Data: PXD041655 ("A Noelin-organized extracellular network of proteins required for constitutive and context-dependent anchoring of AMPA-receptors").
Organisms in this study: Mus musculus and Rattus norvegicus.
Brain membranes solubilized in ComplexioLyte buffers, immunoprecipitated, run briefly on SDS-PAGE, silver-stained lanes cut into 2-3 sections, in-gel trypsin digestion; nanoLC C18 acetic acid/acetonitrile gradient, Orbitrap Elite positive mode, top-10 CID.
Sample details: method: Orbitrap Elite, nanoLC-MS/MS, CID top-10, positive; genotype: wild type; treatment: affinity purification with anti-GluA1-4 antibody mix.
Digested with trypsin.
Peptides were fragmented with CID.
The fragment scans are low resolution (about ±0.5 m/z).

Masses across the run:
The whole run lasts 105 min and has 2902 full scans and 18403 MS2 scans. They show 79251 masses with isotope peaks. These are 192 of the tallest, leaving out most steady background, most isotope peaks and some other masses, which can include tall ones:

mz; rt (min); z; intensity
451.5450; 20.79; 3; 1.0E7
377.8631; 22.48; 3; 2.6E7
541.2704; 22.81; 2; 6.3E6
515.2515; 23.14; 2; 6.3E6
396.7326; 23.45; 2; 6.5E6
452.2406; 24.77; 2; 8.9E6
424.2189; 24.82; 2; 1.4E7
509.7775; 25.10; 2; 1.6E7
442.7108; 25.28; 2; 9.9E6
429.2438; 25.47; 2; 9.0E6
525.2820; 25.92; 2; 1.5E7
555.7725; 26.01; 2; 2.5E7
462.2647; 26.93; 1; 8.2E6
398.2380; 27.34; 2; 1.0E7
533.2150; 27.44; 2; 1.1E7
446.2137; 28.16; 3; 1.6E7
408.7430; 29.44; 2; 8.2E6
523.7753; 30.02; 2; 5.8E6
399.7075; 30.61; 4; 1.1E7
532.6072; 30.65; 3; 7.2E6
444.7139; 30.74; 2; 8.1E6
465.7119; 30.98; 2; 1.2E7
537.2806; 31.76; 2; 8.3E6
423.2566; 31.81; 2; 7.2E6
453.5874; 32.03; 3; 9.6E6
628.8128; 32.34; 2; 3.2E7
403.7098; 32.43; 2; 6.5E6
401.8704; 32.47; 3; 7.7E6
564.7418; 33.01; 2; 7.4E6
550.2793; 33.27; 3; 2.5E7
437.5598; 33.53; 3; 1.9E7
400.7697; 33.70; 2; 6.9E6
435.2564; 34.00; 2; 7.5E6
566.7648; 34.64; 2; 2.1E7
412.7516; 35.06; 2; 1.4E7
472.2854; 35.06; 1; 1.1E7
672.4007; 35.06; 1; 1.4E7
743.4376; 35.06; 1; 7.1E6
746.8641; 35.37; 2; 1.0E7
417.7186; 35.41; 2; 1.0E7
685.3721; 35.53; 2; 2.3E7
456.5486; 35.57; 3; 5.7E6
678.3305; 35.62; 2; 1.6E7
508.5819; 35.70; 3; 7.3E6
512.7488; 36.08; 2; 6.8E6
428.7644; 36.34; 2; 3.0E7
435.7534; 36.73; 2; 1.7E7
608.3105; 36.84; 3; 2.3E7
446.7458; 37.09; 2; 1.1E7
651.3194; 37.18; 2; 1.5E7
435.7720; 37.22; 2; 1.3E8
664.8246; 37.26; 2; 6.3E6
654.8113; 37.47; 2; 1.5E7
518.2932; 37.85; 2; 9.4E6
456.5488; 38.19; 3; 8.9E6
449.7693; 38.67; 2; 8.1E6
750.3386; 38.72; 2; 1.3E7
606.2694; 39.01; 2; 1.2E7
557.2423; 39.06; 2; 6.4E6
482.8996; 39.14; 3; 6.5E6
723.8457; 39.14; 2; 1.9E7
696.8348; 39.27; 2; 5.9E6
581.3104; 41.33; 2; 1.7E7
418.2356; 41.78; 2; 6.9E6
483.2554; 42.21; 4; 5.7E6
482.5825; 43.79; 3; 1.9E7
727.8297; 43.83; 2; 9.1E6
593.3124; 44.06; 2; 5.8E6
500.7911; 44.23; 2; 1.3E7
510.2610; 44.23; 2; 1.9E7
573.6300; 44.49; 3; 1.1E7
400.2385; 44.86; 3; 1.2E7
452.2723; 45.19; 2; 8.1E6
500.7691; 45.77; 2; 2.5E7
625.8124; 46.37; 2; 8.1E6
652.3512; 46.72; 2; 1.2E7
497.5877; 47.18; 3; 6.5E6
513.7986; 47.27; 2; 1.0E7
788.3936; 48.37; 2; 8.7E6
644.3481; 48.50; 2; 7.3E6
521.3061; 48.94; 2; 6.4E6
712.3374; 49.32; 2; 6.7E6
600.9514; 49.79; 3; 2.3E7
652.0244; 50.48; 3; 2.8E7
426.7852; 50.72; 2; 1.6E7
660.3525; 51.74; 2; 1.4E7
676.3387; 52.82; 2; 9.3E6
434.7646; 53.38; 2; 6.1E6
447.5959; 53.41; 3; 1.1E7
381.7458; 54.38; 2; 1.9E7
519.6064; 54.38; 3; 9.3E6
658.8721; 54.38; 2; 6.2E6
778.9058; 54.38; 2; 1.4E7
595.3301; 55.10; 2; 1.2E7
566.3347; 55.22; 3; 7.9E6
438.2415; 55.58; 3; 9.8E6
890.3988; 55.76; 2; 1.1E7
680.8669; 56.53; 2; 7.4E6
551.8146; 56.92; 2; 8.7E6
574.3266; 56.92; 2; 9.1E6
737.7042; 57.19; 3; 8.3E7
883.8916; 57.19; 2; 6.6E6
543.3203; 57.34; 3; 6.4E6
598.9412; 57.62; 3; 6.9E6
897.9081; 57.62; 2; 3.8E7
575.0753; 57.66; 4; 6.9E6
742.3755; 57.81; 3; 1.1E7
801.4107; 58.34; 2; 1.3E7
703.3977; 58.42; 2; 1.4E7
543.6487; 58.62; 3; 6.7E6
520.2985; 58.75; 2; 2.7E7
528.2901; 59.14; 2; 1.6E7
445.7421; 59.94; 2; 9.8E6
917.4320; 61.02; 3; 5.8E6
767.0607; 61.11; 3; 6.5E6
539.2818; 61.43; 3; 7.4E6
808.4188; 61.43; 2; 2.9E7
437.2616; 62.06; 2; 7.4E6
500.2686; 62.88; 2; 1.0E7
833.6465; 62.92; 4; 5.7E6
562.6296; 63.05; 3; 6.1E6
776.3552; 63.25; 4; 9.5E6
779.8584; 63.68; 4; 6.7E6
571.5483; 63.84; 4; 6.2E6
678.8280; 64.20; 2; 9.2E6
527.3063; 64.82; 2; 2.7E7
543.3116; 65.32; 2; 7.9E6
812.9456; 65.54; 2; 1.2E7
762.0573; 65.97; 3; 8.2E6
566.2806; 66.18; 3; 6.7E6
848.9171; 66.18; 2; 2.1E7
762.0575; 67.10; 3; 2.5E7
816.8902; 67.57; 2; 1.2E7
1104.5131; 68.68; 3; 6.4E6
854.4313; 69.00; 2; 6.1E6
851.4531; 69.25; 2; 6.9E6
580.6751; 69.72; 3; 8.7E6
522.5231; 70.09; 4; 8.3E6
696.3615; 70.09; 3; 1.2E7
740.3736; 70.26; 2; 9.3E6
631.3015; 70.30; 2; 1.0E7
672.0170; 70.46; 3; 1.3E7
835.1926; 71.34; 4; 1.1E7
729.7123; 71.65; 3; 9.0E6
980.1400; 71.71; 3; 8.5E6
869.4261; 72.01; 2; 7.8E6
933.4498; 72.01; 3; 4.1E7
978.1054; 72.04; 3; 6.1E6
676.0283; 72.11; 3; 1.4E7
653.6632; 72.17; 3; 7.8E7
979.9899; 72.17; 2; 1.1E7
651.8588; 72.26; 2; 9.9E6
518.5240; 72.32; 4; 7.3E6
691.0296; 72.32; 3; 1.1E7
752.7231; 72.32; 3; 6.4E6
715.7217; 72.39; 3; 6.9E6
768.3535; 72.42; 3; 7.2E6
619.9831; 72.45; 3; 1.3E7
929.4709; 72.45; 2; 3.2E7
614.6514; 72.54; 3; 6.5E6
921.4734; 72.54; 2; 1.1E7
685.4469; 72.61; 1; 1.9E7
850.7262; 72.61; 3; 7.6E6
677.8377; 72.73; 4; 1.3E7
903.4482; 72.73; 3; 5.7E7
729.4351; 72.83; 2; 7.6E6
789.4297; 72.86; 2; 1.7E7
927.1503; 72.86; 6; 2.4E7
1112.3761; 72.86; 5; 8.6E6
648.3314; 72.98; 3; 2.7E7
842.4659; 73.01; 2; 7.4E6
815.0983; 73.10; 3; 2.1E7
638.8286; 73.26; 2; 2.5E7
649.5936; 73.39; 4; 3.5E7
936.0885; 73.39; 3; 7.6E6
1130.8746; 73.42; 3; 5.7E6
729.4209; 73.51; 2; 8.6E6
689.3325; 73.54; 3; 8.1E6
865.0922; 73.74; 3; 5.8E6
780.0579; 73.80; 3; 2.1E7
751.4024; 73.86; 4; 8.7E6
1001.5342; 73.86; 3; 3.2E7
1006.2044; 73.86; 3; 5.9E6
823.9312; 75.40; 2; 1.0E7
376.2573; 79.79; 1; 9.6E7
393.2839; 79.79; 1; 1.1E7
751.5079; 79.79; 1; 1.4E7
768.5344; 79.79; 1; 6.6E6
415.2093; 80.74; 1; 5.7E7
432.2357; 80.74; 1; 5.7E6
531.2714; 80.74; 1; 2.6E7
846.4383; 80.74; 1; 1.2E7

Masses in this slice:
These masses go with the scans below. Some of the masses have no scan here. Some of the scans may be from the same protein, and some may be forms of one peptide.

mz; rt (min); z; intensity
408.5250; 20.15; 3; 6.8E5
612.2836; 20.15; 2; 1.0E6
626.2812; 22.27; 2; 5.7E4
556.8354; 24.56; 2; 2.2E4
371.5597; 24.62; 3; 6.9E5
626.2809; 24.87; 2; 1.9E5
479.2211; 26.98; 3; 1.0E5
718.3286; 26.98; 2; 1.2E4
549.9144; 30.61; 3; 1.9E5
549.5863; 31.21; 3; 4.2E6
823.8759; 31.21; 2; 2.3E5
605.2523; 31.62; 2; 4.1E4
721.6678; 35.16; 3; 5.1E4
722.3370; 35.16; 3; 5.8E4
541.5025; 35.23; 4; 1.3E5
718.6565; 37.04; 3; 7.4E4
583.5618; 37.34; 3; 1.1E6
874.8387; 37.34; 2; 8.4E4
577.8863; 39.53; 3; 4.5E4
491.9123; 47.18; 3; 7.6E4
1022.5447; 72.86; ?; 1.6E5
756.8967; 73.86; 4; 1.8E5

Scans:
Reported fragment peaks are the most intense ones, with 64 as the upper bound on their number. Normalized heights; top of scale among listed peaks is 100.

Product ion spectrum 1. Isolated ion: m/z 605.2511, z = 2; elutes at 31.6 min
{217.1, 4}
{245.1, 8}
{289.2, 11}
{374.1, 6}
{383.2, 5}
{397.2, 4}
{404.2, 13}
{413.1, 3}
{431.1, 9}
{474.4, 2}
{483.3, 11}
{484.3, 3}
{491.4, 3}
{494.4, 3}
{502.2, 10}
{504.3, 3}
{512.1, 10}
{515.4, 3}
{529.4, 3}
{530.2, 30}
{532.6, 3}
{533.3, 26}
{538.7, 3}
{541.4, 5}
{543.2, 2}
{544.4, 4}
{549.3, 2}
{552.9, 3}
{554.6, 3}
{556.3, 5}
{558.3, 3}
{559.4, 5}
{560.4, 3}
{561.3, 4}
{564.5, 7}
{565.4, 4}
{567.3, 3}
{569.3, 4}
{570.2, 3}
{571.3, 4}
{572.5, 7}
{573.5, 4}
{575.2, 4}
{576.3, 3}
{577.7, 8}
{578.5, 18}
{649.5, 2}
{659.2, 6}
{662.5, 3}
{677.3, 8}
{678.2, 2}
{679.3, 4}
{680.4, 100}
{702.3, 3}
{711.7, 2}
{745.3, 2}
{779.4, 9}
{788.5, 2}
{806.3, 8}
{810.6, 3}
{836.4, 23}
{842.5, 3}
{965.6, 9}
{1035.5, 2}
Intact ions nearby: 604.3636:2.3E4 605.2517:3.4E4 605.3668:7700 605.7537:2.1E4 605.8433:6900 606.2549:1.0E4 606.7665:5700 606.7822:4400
Annotation: 217.1 = a2, 245.1 = b2, 289.2 = y2, 374.1 = b3, 404.2 = y3, 413.1 = b4-H2O, 431.1 = b4, 483.3 = y8++, 502.2 = a5, 512.1 = b5-H2O, 530.2 = b5, 533.3 = y4, 659.2 = b6-H2O, 677.3 = b6, 678.2 = b6 M+1, 680.4 = y5, 779.4 = y6, 806.3 = b7, 836.4 = y7, 965.6 = y8, 1035.5 = b9
Sequences that fit:
  DEEGVFEN(+0.98)NR - favoured, 80%
  DEEGVFENN(+0.98)R - outside chance, 20%
Same sequence; the site is what is uncertain.
From: DOMON domain-containing protein FRRS1L (Frrs1l, B1AXV0)

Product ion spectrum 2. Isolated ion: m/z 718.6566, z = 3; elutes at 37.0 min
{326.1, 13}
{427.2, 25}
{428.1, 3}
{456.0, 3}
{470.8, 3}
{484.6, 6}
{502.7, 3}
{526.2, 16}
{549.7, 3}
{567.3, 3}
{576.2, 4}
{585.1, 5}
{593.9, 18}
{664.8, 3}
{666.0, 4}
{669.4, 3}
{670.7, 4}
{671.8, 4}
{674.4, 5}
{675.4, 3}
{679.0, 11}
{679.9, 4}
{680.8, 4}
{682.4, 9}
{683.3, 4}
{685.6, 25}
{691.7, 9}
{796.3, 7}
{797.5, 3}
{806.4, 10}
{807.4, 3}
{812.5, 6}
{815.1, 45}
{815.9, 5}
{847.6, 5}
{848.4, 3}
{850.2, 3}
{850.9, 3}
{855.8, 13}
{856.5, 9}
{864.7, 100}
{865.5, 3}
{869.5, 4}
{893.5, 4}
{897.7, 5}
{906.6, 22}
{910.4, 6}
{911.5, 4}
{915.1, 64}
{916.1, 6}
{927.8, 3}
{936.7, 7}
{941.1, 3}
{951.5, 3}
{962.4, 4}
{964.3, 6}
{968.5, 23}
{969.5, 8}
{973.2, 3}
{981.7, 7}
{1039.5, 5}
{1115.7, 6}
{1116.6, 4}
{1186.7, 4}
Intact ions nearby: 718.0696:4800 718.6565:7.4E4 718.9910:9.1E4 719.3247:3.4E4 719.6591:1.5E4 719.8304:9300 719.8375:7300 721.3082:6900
Annotation: 326.1 = y2, 427.2 = y3, 428.1 = y3 M+1, 526.2 = y4, 593.9 = y9++, 671.8 = y11++, 682.4 = y5, 796.3 = y6, 797.5 = y6 M+1, 812.5 = b7, 815.1 = b14++, 855.8 = b15-H2O++ or b15-NH3++, 864.7 = b15++, 869.5 = b8, 910.4 = y7, 911.5 = y7 M+1, 915.1 = b16++, 968.5 = b9, 969.5 = b9 M+1, 1039.5 = y8, 1115.7 = b10, 1116.6 = b10 M+1, 1186.7 = y9
Sequences that fit:
  NPARDEEGVFENNRVTC(+47.98)R - probable, 85%
From: DOMON domain-containing protein FRRS1L (Frrs1l, B1AXV0)

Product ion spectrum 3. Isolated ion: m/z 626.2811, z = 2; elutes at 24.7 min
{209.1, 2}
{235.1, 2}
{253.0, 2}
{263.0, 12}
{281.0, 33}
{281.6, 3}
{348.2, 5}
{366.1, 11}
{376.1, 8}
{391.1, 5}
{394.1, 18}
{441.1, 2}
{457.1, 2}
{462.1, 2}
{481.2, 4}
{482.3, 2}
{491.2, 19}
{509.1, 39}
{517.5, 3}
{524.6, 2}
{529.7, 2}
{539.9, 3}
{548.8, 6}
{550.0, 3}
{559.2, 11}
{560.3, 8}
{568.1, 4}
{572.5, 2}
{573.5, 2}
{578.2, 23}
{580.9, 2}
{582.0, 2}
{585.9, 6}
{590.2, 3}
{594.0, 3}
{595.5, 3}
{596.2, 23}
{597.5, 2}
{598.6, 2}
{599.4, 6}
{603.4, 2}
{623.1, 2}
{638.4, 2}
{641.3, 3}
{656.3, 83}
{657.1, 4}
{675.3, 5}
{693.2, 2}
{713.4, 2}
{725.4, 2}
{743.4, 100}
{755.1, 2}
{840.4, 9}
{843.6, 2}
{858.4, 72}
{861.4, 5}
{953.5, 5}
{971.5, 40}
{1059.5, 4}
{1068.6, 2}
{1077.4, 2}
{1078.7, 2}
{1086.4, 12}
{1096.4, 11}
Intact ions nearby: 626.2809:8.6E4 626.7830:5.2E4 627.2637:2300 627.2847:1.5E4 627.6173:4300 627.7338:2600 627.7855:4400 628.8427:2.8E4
Annotation: 253.0 = a2, 263.0 = b2-H2O, 281.0 = b2, 366.1 = a3, 376.1 = b3-H2O, 391.1 = y3, 394.1 = b3, 481.2 = a4, 491.2 = b4-H2O, 509.1 = b4, 559.2 = y5, 578.2 = b5-H2O, 596.2 = b5, 638.4 = y6-H2O, 656.3 = y6, 657.1 = y6 M+1, 675.3 = b6-H2O, 693.2 = b6, 743.4 = y7, 840.4 = y8-H2O, 858.4 = y8, 861.4 = b8, 953.5 = y9-H2O, 971.5 = y9, 1059.5 = b10-H2O, 1077.4 = b10, 1086.4 = y10
Sequences that fit:
  (+27.99)-HDIDSPPASER - probable, 85%
From: DOMON domain-containing protein FRRS1L (Frrs1l, B1AXV0)

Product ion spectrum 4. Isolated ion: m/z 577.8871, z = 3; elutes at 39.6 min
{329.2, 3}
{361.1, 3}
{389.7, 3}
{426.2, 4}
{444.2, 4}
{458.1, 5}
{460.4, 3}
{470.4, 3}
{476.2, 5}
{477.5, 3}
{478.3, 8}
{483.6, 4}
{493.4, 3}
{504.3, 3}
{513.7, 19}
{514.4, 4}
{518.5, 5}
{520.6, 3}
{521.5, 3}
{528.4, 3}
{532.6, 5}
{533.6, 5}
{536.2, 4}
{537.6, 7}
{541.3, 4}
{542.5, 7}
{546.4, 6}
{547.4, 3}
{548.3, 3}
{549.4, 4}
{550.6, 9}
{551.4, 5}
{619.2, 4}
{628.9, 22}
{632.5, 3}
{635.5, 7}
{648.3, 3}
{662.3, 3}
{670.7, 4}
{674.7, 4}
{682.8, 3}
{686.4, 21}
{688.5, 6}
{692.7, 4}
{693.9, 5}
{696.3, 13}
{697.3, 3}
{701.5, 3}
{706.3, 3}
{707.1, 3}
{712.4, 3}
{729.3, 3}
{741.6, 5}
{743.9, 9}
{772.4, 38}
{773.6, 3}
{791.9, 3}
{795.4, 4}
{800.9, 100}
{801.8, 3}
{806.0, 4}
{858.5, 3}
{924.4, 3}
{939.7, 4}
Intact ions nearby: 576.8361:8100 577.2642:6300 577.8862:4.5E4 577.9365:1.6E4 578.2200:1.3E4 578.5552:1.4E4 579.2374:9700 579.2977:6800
Annotation: 329.2 = y3, 361.1 = b4, 444.2 = y4, 476.2 = b5, 478.3 = y8++, 513.7 = y9++, 628.9 = y11++, 686.4 = y12++, 696.3 = y6, 697.3 = y6 M+1, 706.3 = b7, 743.9 = y13++, 772.4 = y14++, 795.4 = y7, 800.9 = y15++
Sequences that fit:
  MGGDDVMAC(+57.02)VHDDN(-17.03)GR - favoured, 70%
From: DOMON domain-containing protein FRRS1L (Frrs1l, B1AXV0), if the peptide is right

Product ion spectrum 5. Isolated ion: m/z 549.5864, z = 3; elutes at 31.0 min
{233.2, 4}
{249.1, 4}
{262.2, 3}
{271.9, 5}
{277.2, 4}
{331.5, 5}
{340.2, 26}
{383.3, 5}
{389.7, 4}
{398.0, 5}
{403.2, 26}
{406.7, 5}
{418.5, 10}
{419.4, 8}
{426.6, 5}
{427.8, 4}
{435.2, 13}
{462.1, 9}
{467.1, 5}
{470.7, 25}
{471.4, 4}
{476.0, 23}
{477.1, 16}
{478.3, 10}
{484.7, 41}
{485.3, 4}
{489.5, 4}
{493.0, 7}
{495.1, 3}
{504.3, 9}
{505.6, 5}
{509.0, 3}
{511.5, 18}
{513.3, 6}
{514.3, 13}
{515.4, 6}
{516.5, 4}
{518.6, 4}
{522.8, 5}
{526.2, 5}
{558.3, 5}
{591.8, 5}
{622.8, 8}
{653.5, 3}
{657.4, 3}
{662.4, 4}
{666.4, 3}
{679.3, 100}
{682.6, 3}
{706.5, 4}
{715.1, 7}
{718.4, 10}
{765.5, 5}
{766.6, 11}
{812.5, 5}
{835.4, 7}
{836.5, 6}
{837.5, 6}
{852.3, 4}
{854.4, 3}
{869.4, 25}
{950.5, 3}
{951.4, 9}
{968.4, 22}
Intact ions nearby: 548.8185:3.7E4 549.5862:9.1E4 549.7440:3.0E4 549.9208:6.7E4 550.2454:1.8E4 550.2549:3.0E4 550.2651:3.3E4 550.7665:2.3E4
Relative to scan 2, the neutral mass is about 507.21 Da lighter. The peaks in common include scan 2's b7, b8 and b9. Moved by the same mass, divided by the ion's charge: scan 2's y7 to 403.2 (y3 here), y9 to 679.3 (y5 here), y9++ to 340.2 (y5++ here), y11++ to 418.5 (y7++ here).
Annotation: 340.2 = y5++, 403.2 = y3, 406.7 = b7++, 418.5 = y7++, 435.2 = b8++, 476.0 = b9-H2O++, 484.7 = b9++, 514.3 = y4-H2O, 515.4 = y4-H2O M+1, 558.3 = b10++, 622.8 = b11++, 679.3 = y5, 718.4 = y12++, 812.5 = b7, 835.4 = y7, 869.4 = b8, 951.4 = b9-NH3, 968.4 = b9
Sequences that fit:
  NPARDEEGVFENNR - secure, 99%
From: DOMON domain-containing protein FRRS1L (Frrs1l, B1AXV0)

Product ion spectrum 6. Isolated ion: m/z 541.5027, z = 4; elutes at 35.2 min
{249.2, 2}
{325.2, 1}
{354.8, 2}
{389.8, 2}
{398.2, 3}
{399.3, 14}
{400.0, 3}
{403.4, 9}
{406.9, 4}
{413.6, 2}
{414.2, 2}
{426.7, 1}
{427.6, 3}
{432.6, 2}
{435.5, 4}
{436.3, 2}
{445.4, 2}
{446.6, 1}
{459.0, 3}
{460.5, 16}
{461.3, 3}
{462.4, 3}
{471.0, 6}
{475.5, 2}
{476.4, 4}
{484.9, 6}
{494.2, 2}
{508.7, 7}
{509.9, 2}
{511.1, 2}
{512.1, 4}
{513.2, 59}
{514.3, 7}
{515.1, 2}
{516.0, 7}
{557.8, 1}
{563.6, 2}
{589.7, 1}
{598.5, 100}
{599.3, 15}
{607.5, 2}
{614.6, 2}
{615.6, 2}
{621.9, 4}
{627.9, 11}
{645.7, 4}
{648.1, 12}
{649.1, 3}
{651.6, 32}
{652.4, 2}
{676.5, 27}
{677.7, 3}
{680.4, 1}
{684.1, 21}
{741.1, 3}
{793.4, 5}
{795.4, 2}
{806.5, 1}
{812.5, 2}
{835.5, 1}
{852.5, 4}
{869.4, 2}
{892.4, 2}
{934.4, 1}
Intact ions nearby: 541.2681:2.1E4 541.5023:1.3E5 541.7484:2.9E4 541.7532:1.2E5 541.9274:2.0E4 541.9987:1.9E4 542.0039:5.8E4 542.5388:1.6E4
Compared with scan 2, the neutral mass is about 9.03 Da heavier. The peaks in common include that scan's b7 and b8. Moved by the same mass, divided by the ion's charge: scan 2's y9++ to 598.5, y11++ to 676.5.
Annotation: 399.3 = y9+++, 403.4 = y6++, 406.9 = b7++, 460.5 = y7++, 484.9 = b9++, 598.5 = y9++, 627.9 = y15+++, 648.1 = y10++, 651.6 = y16+++, 676.5 = y11++, 684.1 = y17+++, 741.1 = y12++, 812.5 = b7, 869.4 = b8
Sequences that fit:
  NPARDEEGVFENNRVTC(+57.02)R - secure, 99%
From: DOMON domain-containing protein FRRS1L (Frrs1l, B1AXV0)

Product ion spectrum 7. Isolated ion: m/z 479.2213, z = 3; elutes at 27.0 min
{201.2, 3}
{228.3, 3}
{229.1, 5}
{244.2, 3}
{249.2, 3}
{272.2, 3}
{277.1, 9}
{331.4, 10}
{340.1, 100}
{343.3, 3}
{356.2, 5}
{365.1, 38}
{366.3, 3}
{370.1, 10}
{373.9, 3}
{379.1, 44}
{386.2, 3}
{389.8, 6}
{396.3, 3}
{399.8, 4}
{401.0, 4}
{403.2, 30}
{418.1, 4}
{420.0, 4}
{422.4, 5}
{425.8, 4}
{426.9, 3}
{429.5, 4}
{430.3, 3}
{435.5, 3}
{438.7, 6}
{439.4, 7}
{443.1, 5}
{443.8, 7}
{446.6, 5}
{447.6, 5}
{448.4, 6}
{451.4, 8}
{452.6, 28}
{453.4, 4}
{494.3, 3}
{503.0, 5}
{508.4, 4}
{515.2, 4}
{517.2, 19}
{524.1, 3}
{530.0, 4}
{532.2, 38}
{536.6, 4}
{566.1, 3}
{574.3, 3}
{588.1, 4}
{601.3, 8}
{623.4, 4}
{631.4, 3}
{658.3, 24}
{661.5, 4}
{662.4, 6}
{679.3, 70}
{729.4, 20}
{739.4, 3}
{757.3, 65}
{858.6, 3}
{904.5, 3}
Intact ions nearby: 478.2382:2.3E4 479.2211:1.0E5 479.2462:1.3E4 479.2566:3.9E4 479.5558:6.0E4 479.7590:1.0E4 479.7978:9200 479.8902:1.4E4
Against scan 5, this peptide measures about 211.10 Da lighter. Shared peaks include scan 5's y3, y5 and y5++. Moved by the same mass, divided by the ion's charge: scan 5's b7 to 601.3 (b5 here), b8 to 658.3 (b6 here), b9 to 757.3 (b7 here), b9++ to 379.1 (b7++ here), b10++ to 452.6 (b8++ here).
Annotation: 340.1 = y5++, 370.1 = b7-H2O++, 379.1 = b7++, 403.2 = y3, 452.6 = b8++, 515.2 = y4-NH3, 517.2 = b9++, 532.2 = y4, 574.3 = b10++, 601.3 = b5, 658.3 = b6, 679.3 = y5, 729.4 = a7, 757.3 = b7, 904.5 = b8
Sequences that fit:
  ARDEEGVFENNR - secure, 99%
From: DOMON domain-containing protein FRRS1L (Frrs1l, B1AXV0)

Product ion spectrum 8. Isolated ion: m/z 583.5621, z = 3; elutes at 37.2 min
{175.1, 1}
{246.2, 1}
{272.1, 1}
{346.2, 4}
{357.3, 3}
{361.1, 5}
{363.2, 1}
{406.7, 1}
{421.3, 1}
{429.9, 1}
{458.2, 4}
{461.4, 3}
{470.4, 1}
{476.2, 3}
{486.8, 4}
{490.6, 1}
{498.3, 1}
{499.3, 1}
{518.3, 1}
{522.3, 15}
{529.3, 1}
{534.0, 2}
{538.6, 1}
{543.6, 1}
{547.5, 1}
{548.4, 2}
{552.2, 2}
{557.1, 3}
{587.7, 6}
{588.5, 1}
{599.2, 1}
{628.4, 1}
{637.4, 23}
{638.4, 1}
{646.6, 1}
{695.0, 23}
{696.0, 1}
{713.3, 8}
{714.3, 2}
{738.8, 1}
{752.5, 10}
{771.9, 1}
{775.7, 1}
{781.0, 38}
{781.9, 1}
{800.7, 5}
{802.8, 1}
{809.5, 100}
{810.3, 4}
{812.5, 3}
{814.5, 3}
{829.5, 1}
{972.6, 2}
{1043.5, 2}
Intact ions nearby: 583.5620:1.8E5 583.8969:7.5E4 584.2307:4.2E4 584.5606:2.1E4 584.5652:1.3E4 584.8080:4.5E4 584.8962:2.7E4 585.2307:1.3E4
Annotation: 346.2 = y3, 357.3 = y6++, 361.1 = b4, 458.2 = b5-H2O, 461.4 = y4, 476.2 = b5, 486.8 = y8++, 522.3 = y9++, 637.4 = y11++, 695.0 = y12++, 713.3 = y6, 714.3 = y6 M+1, 752.5 = y13++, 781.0 = y14++, 809.5 = y15++, 812.5 = y7, 972.6 = y8
Sequences that fit:
  MGGDDVMAC(+57.02)VHDDNGR - secure, 99%
From: DOMON domain-containing protein FRRS1L (Frrs1l, B1AXV0)

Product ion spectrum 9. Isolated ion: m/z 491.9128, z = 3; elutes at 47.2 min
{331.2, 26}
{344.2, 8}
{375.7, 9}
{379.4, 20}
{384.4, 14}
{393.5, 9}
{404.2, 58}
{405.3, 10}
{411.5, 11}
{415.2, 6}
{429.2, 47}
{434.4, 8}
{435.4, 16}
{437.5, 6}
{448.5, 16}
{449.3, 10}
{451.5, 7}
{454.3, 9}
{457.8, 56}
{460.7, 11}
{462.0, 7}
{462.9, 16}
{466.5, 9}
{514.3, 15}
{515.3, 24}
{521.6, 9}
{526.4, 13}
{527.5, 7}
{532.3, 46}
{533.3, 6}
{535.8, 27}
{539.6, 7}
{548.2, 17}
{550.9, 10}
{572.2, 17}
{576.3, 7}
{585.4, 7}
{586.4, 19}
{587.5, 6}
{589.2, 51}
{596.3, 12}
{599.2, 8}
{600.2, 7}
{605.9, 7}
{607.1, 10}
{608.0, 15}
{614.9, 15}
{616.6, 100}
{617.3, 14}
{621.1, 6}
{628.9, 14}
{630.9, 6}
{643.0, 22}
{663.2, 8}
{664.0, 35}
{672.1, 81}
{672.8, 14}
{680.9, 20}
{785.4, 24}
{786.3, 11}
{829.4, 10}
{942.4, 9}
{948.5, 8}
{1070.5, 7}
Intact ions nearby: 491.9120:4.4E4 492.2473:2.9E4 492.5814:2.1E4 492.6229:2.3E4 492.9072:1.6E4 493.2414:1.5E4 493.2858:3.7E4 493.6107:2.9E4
Annotation: 393.5 = y7++ or b6++, 404.2 = y3, 405.3 = y3 M+1, 434.4 = b7-H2O++, 462.9 = b8-H2O++, 514.3 = y4-H2O, 526.4 = b4, 532.3 = y4, 533.3 = y4 M+1, 535.8 = b9++, 548.2 = y9++, 589.2 = y5, 616.6 = y10++, 628.9 = b10++, 664.0 = b11++, 680.9 = y11++, 785.4 = y7, 942.4 = b8, 948.5 = y8, 1070.5 = b9
Sequences that fit:
  IQHFYN(-17.03)VGQWAK - favoured, 70%
From: DOMON domain-containing protein FRRS1L (Frrs1l, B1AXV0), if the peptide is right

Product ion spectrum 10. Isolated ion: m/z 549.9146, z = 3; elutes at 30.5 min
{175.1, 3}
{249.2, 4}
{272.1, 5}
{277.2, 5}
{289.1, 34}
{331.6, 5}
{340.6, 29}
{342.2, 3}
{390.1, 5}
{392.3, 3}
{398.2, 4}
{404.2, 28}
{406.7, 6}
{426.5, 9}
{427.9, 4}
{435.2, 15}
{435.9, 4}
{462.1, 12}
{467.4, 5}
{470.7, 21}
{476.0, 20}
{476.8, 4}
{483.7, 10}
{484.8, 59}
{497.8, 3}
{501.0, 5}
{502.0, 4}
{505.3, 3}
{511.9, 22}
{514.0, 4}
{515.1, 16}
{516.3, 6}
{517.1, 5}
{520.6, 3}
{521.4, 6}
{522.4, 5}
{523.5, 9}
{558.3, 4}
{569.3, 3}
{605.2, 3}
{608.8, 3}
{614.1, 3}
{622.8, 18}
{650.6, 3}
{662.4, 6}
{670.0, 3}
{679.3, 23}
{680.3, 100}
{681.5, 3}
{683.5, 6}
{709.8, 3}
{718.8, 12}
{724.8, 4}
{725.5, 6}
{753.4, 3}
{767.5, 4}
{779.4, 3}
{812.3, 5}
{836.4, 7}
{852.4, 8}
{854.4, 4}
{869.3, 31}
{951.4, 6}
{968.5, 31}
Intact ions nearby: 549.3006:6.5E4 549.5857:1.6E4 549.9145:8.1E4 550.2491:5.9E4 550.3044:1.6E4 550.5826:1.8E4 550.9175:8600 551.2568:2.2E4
Against scan 5, this peptide measures about 0.98 Da heavier. Recurring here: scan 5's b8, b8++, b9, b9++, b10++, b11++, y5++ and y12++.
Annotation: 175.1 = y1, 272.1 = y2-NH3, 289.1 = y2, 340.6 = y5++, 342.2 = b6++, 404.2 = y3, 426.5 = b8-H2O++ or b8-NH3++, 435.2 = b8++, 476.0 = b9-H2O++, 484.8 = b9++, 511.9 = y13+++, 558.3 = b10++, 622.8 = b11++, 662.4 = y5-H2O, 680.3 = y5, 681.5 = y5 M+1, 718.8 = y12++, 767.5 = y13++, 779.4 = y6, 812.3 = b7, 836.4 = y7, 852.4 = b8-NH3, 869.3 = b8, 968.5 = b9
Sequences that fit:
  NPARDEEGVFEN(+0.98)NR - probable, 90%
  NPARDEEGVFENN(+0.98)R - outside chance, 5%
Same sequence; the site is what is uncertain.
From: DOMON domain-containing protein FRRS1L (Frrs1l, B1AXV0)

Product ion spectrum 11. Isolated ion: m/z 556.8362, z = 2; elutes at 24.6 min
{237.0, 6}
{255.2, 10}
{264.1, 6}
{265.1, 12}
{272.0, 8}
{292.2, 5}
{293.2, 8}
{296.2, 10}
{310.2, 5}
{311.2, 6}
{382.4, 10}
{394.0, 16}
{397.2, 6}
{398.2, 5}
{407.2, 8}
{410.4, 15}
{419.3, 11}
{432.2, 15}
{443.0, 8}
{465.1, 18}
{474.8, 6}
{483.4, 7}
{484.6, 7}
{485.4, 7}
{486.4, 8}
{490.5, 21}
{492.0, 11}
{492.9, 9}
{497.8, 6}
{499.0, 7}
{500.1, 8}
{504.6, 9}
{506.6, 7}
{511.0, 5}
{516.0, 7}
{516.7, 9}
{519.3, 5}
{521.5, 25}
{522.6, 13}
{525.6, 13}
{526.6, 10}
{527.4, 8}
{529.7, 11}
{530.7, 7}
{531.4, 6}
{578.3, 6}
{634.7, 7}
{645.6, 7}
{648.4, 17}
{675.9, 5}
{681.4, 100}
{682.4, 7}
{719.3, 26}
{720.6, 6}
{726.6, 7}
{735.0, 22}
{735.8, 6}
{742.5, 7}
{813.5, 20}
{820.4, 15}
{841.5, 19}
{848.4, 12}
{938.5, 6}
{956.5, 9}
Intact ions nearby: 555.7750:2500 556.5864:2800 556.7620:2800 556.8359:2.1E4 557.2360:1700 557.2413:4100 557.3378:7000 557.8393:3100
Annotation: 255.2 = y2-NH3, 272.0 = y2, 419.3 = y7++, 432.2 = b3, 483.4 = y8++, 485.4 = y4, 681.4 = y6, 682.4 = y6 M+1, 742.5 = b6, 820.4 = y7-NH3, 841.5 = b7, 938.5 = b8
Sequences that fit:
  FKRPVNVPR - secure, 99%
From: DOMON domain-containing protein FRRS1L (Frrs1l, B1AXV0)

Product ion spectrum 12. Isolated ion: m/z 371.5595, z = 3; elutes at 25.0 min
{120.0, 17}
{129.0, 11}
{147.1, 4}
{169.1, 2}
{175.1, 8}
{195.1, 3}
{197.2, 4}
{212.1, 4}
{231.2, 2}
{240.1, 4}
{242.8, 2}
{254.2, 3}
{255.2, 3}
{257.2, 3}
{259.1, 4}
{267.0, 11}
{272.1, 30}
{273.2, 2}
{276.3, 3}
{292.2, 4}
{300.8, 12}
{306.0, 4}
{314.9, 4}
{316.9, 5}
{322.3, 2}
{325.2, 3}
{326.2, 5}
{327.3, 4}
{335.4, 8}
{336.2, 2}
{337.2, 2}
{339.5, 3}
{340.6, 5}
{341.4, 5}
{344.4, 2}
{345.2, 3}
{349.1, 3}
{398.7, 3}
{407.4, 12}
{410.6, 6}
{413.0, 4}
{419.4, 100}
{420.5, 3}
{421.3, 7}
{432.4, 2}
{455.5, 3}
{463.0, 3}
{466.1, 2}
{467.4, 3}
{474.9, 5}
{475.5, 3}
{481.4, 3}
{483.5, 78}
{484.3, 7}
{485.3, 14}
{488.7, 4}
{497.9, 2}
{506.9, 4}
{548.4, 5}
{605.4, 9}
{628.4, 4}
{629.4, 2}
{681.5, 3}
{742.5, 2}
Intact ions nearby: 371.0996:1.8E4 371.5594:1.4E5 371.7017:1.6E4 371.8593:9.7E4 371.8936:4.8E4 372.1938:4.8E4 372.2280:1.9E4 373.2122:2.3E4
The same neutral mass as scan 11, at another charge and at about the same time. The peaks in common include that scan's b6, y2, y4, y6, y7++ and y8++.
Annotation: 120.0 = imm(F), 175.1 = y1, 272.1 = y2, 276.3 = b2, 419.4 = y7++, 483.5 = y8++, 485.3 = y4, 628.4 = b5, 681.5 = y6, 742.5 = b6
Sequences that fit:
  FKRPVNVPR - secure, 99%
From: DOMON domain-containing protein FRRS1L (Frrs1l, B1AXV0)

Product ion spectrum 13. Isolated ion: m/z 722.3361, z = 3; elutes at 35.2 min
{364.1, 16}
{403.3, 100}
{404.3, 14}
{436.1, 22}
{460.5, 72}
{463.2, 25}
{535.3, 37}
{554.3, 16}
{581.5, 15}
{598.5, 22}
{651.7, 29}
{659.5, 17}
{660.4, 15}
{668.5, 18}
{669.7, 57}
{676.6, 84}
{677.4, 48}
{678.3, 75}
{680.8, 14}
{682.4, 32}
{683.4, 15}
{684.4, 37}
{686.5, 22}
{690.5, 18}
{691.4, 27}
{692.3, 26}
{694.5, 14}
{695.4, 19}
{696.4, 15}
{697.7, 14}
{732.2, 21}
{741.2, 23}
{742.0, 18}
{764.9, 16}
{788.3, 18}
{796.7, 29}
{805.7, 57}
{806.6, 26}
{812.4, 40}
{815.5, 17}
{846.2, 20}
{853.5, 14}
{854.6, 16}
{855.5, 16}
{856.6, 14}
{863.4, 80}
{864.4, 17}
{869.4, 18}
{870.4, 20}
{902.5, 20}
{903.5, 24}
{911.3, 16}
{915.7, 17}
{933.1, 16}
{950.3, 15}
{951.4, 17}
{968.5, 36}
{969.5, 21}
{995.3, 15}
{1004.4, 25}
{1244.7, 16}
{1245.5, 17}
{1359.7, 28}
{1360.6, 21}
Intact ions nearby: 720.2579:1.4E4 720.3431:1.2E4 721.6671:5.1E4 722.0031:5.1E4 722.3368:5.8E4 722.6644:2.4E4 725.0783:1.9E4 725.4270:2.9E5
Annotation: 403.3 = y6++, 436.1 = y3, 535.3 = y4, 554.3 = b5, 676.6 = y11++, 684.4 = y17+++, 691.4 = y5, 805.7 = y6 or y13++, 812.4 = b7, 815.5 = b14++, 854.6 = y14-H2O++, 863.4 = y14++, 869.4 = b8, 902.5 = y7-H2O, 903.5 = y7-NH3, 915.7 = b16++, 968.5 = b9, 969.5 = b9 M+1, 1244.7 = b11, 1359.7 = b12, 1360.6 = b12 M+1
Sequences that fit:
  NPARDEEGVFEN(+0.98)NRVTC(+57.02)R selected as M+1 - favoured, 80%
  NPARDEEGVFENN(+0.98)RVTC(+57.02)R selected as M+1 - outside chance, 5%
From: DOMON domain-containing protein FRRS1L (Frrs1l, B1AXV0)

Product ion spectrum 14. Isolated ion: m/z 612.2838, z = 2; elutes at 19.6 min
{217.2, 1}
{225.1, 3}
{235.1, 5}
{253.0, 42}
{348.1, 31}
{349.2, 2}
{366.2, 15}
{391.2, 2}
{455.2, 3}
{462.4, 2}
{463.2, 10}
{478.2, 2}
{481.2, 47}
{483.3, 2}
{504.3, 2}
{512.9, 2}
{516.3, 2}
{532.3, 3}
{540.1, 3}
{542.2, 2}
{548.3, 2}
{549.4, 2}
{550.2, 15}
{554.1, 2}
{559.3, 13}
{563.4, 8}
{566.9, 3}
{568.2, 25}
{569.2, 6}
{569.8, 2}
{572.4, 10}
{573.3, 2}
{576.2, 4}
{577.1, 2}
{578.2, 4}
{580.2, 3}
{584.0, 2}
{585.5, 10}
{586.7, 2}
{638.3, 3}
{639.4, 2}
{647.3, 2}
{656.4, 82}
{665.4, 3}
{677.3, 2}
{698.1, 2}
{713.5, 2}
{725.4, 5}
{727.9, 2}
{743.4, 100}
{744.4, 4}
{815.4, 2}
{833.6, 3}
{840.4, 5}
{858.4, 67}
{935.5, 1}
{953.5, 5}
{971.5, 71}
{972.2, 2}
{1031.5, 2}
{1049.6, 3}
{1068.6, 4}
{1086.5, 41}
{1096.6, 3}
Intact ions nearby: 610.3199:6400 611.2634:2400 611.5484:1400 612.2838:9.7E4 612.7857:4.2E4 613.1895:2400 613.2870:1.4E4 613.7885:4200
Relative to scan 3, this peptide measures about 27.99 Da lighter. Shared peaks include scan 3's y3, y5, y6, y7, y8, y9 and y10. Moved by the same mass: scan 3's b2 to 253.0, b3 to 366.2, b4 to 481.2, b5 to 568.2, b6 to 665.4.
Annotation: 225.1 = a2, 235.1 = b2-H2O, 253.0 = b2, 348.1 = b3-H2O, 366.2 = b3, 391.2 = y3, 463.2 = b4-H2O, 481.2 = b4, 550.2 = b5-H2O, 559.3 = y5, 568.2 = b5, 569.2 = b5 M+1, 638.3 = y6-H2O, 647.3 = b6-H2O, 656.4 = y6, 665.4 = b6, 725.4 = y7-H2O, 743.4 = y7, 840.4 = y8-H2O, 858.4 = y8, 953.5 = y9-H2O, 971.5 = y9, 1086.5 = y10
Sequences that fit:
  HDIDSPPASER - secure, 99%
From: DOMON domain-containing protein FRRS1L (Frrs1l, B1AXV0)

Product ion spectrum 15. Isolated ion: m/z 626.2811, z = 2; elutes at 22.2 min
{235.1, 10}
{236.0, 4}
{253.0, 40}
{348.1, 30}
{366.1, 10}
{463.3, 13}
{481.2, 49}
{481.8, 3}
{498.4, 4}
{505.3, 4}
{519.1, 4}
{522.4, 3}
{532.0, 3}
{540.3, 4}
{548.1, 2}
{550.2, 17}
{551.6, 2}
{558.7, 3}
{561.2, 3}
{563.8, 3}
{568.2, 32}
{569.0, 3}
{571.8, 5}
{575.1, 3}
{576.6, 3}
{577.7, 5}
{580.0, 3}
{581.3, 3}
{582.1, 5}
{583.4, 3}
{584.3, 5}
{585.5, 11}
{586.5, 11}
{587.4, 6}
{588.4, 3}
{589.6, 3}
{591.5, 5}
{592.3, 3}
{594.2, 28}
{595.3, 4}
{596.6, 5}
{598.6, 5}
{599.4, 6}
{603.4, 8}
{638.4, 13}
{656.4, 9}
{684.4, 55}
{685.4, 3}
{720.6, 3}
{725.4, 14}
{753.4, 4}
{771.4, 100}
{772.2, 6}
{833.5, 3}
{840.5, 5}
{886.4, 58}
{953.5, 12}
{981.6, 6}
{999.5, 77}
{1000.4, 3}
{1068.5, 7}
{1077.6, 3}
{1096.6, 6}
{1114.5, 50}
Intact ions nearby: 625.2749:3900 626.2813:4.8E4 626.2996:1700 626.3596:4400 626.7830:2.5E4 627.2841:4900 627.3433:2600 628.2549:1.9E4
Compared with scan 14, the neutral mass is about 27.99 Da heavier. Recurring here: scan 14's b2, b3, b4 and b5. Moved by the same mass: scan 14's y6 to 684.4, y7 to 771.4, y8 to 886.4, y9 to 999.5, y10 to 1114.5.
Annotation: 235.1 = b2-H2O, 253.0 = b2, 348.1 = b3-H2O, 366.1 = b3, 463.3 = b4-H2O, 481.2 = b4, 540.3 = a5, 550.2 = b5-H2O, 568.2 = b5, 569.0 = b5 M+1, 684.4 = y6, 685.4 = y6 M+1, 753.4 = y7-H2O, 771.4 = y7, 772.2 = y7 M+1, 833.5 = b8, 886.4 = y8, 981.6 = y9-H2O, 999.5 = y9, 1000.4 = y9 M+1, 1114.5 = y10
Sequences that fit:
  HDIDSPPAS(+27.99)ER - probable, 85%
From: DOMON domain-containing protein FRRS1L (Frrs1l, B1AXV0)

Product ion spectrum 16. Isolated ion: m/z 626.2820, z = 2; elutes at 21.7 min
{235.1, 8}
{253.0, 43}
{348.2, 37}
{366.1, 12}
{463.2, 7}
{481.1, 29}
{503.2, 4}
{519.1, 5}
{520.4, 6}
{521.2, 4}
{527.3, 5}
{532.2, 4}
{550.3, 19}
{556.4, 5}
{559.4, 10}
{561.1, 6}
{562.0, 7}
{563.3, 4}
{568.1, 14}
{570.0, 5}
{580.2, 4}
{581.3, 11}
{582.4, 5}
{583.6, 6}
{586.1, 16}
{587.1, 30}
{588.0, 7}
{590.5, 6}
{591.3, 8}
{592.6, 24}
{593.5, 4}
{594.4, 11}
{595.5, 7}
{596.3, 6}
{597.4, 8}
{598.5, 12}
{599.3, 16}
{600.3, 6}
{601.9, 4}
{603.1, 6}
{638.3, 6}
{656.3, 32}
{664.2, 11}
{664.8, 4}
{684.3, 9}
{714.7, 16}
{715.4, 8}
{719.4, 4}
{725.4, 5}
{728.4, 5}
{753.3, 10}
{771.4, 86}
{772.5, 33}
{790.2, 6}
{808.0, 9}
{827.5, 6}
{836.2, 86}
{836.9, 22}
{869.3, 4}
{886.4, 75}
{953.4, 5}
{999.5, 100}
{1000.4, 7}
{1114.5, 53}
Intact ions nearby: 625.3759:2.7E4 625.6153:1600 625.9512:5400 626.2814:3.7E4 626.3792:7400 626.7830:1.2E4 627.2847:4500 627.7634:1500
The same precursor as scan 15. Shared peaks include that scan's b3, b4, b5, y6, y7, y8, y9 and y10.
Annotation: 235.1 = b2-H2O, 253.0 = b2, 348.2 = b3-H2O, 366.1 = b3, 463.2 = b4-H2O, 481.1 = b4, 550.3 = b5-H2O, 568.1 = b5, 587.1 = y5, 588.0 = y5 M+1, 684.3 = y6, 753.3 = y7-H2O, 771.4 = y7, 772.5 = y7 M+1, 869.3 = y8-NH3, 886.4 = y8, 999.5 = y9, 1000.4 = y9 M+1, 1114.5 = y10
Sequences that fit:
  HDIDSPPAS(+27.99)ER - uncertain, 55%
  HDIDS(+27.99)PPASER - outside chance, 30%
Same sequence; the site is what is uncertain.
From: DOMON domain-containing protein FRRS1L (Frrs1l, B1AXV0)

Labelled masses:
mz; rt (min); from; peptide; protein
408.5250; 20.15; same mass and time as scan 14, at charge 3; HDIDSPPASER; Frrs1l
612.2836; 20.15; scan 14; HDIDSPPASER; Frrs1l
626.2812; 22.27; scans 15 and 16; HDIDSPPAS(+27.99)ER; Frrs1l
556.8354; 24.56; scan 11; FKRPVNVPR; Frrs1l
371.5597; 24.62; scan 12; FKRPVNVPR; Frrs1l
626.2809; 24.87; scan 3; (+27.99)-HDIDSPPASER; Frrs1l
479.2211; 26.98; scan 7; ARDEEGVFENNR; Frrs1l
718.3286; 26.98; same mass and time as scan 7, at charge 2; ARDEEGVFENNR; Frrs1l
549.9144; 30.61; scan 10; NPARDEEGVFEN(+0.98)NR (site uncertain); Frrs1l
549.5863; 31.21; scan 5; NPARDEEGVFENNR; Frrs1l
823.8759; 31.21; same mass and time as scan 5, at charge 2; NPARDEEGVFENNR; Frrs1l
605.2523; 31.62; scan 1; DEEGVFEN(+0.98)NR (site uncertain); Frrs1l
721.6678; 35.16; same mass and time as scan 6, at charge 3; NPARDEEGVFENNRVTC(+57.02)R; Frrs1l
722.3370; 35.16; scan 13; NPARDEEGVFEN(+0.98)NRVTC(+57.02)R selected as M+1 (uncertain); Frrs1l
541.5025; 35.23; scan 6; NPARDEEGVFENNRVTC(+57.02)R; Frrs1l
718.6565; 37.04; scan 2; NPARDEEGVFENNRVTC(+47.98)R; Frrs1l
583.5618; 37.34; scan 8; MGGDDVMAC(+57.02)VHDDNGR; Frrs1l
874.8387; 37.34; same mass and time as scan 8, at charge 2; MGGDDVMAC(+57.02)VHDDNGR; Frrs1l
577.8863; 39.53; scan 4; MGGDDVMAC(+57.02)VHDDN(-17.03)GR (uncertain); Frrs1l, if the peptide is right
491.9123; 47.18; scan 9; IQHFYN(-17.03)VGQWAK (uncertain); Frrs1l, if the peptide is right
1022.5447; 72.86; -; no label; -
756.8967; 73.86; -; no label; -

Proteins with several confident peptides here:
- Scans 1, 2, 3, 5, 6, 7, 8, 10, 11, 12, 13, 14, 15 and 16: 7 peptides of DOMON domain-containing protein FRRS1L (Frrs1l, B1AXV0). These scans cover residues 154-169, 188-214 and 242-252 of its 293 residues. Scans 4 and 9 may belong here too.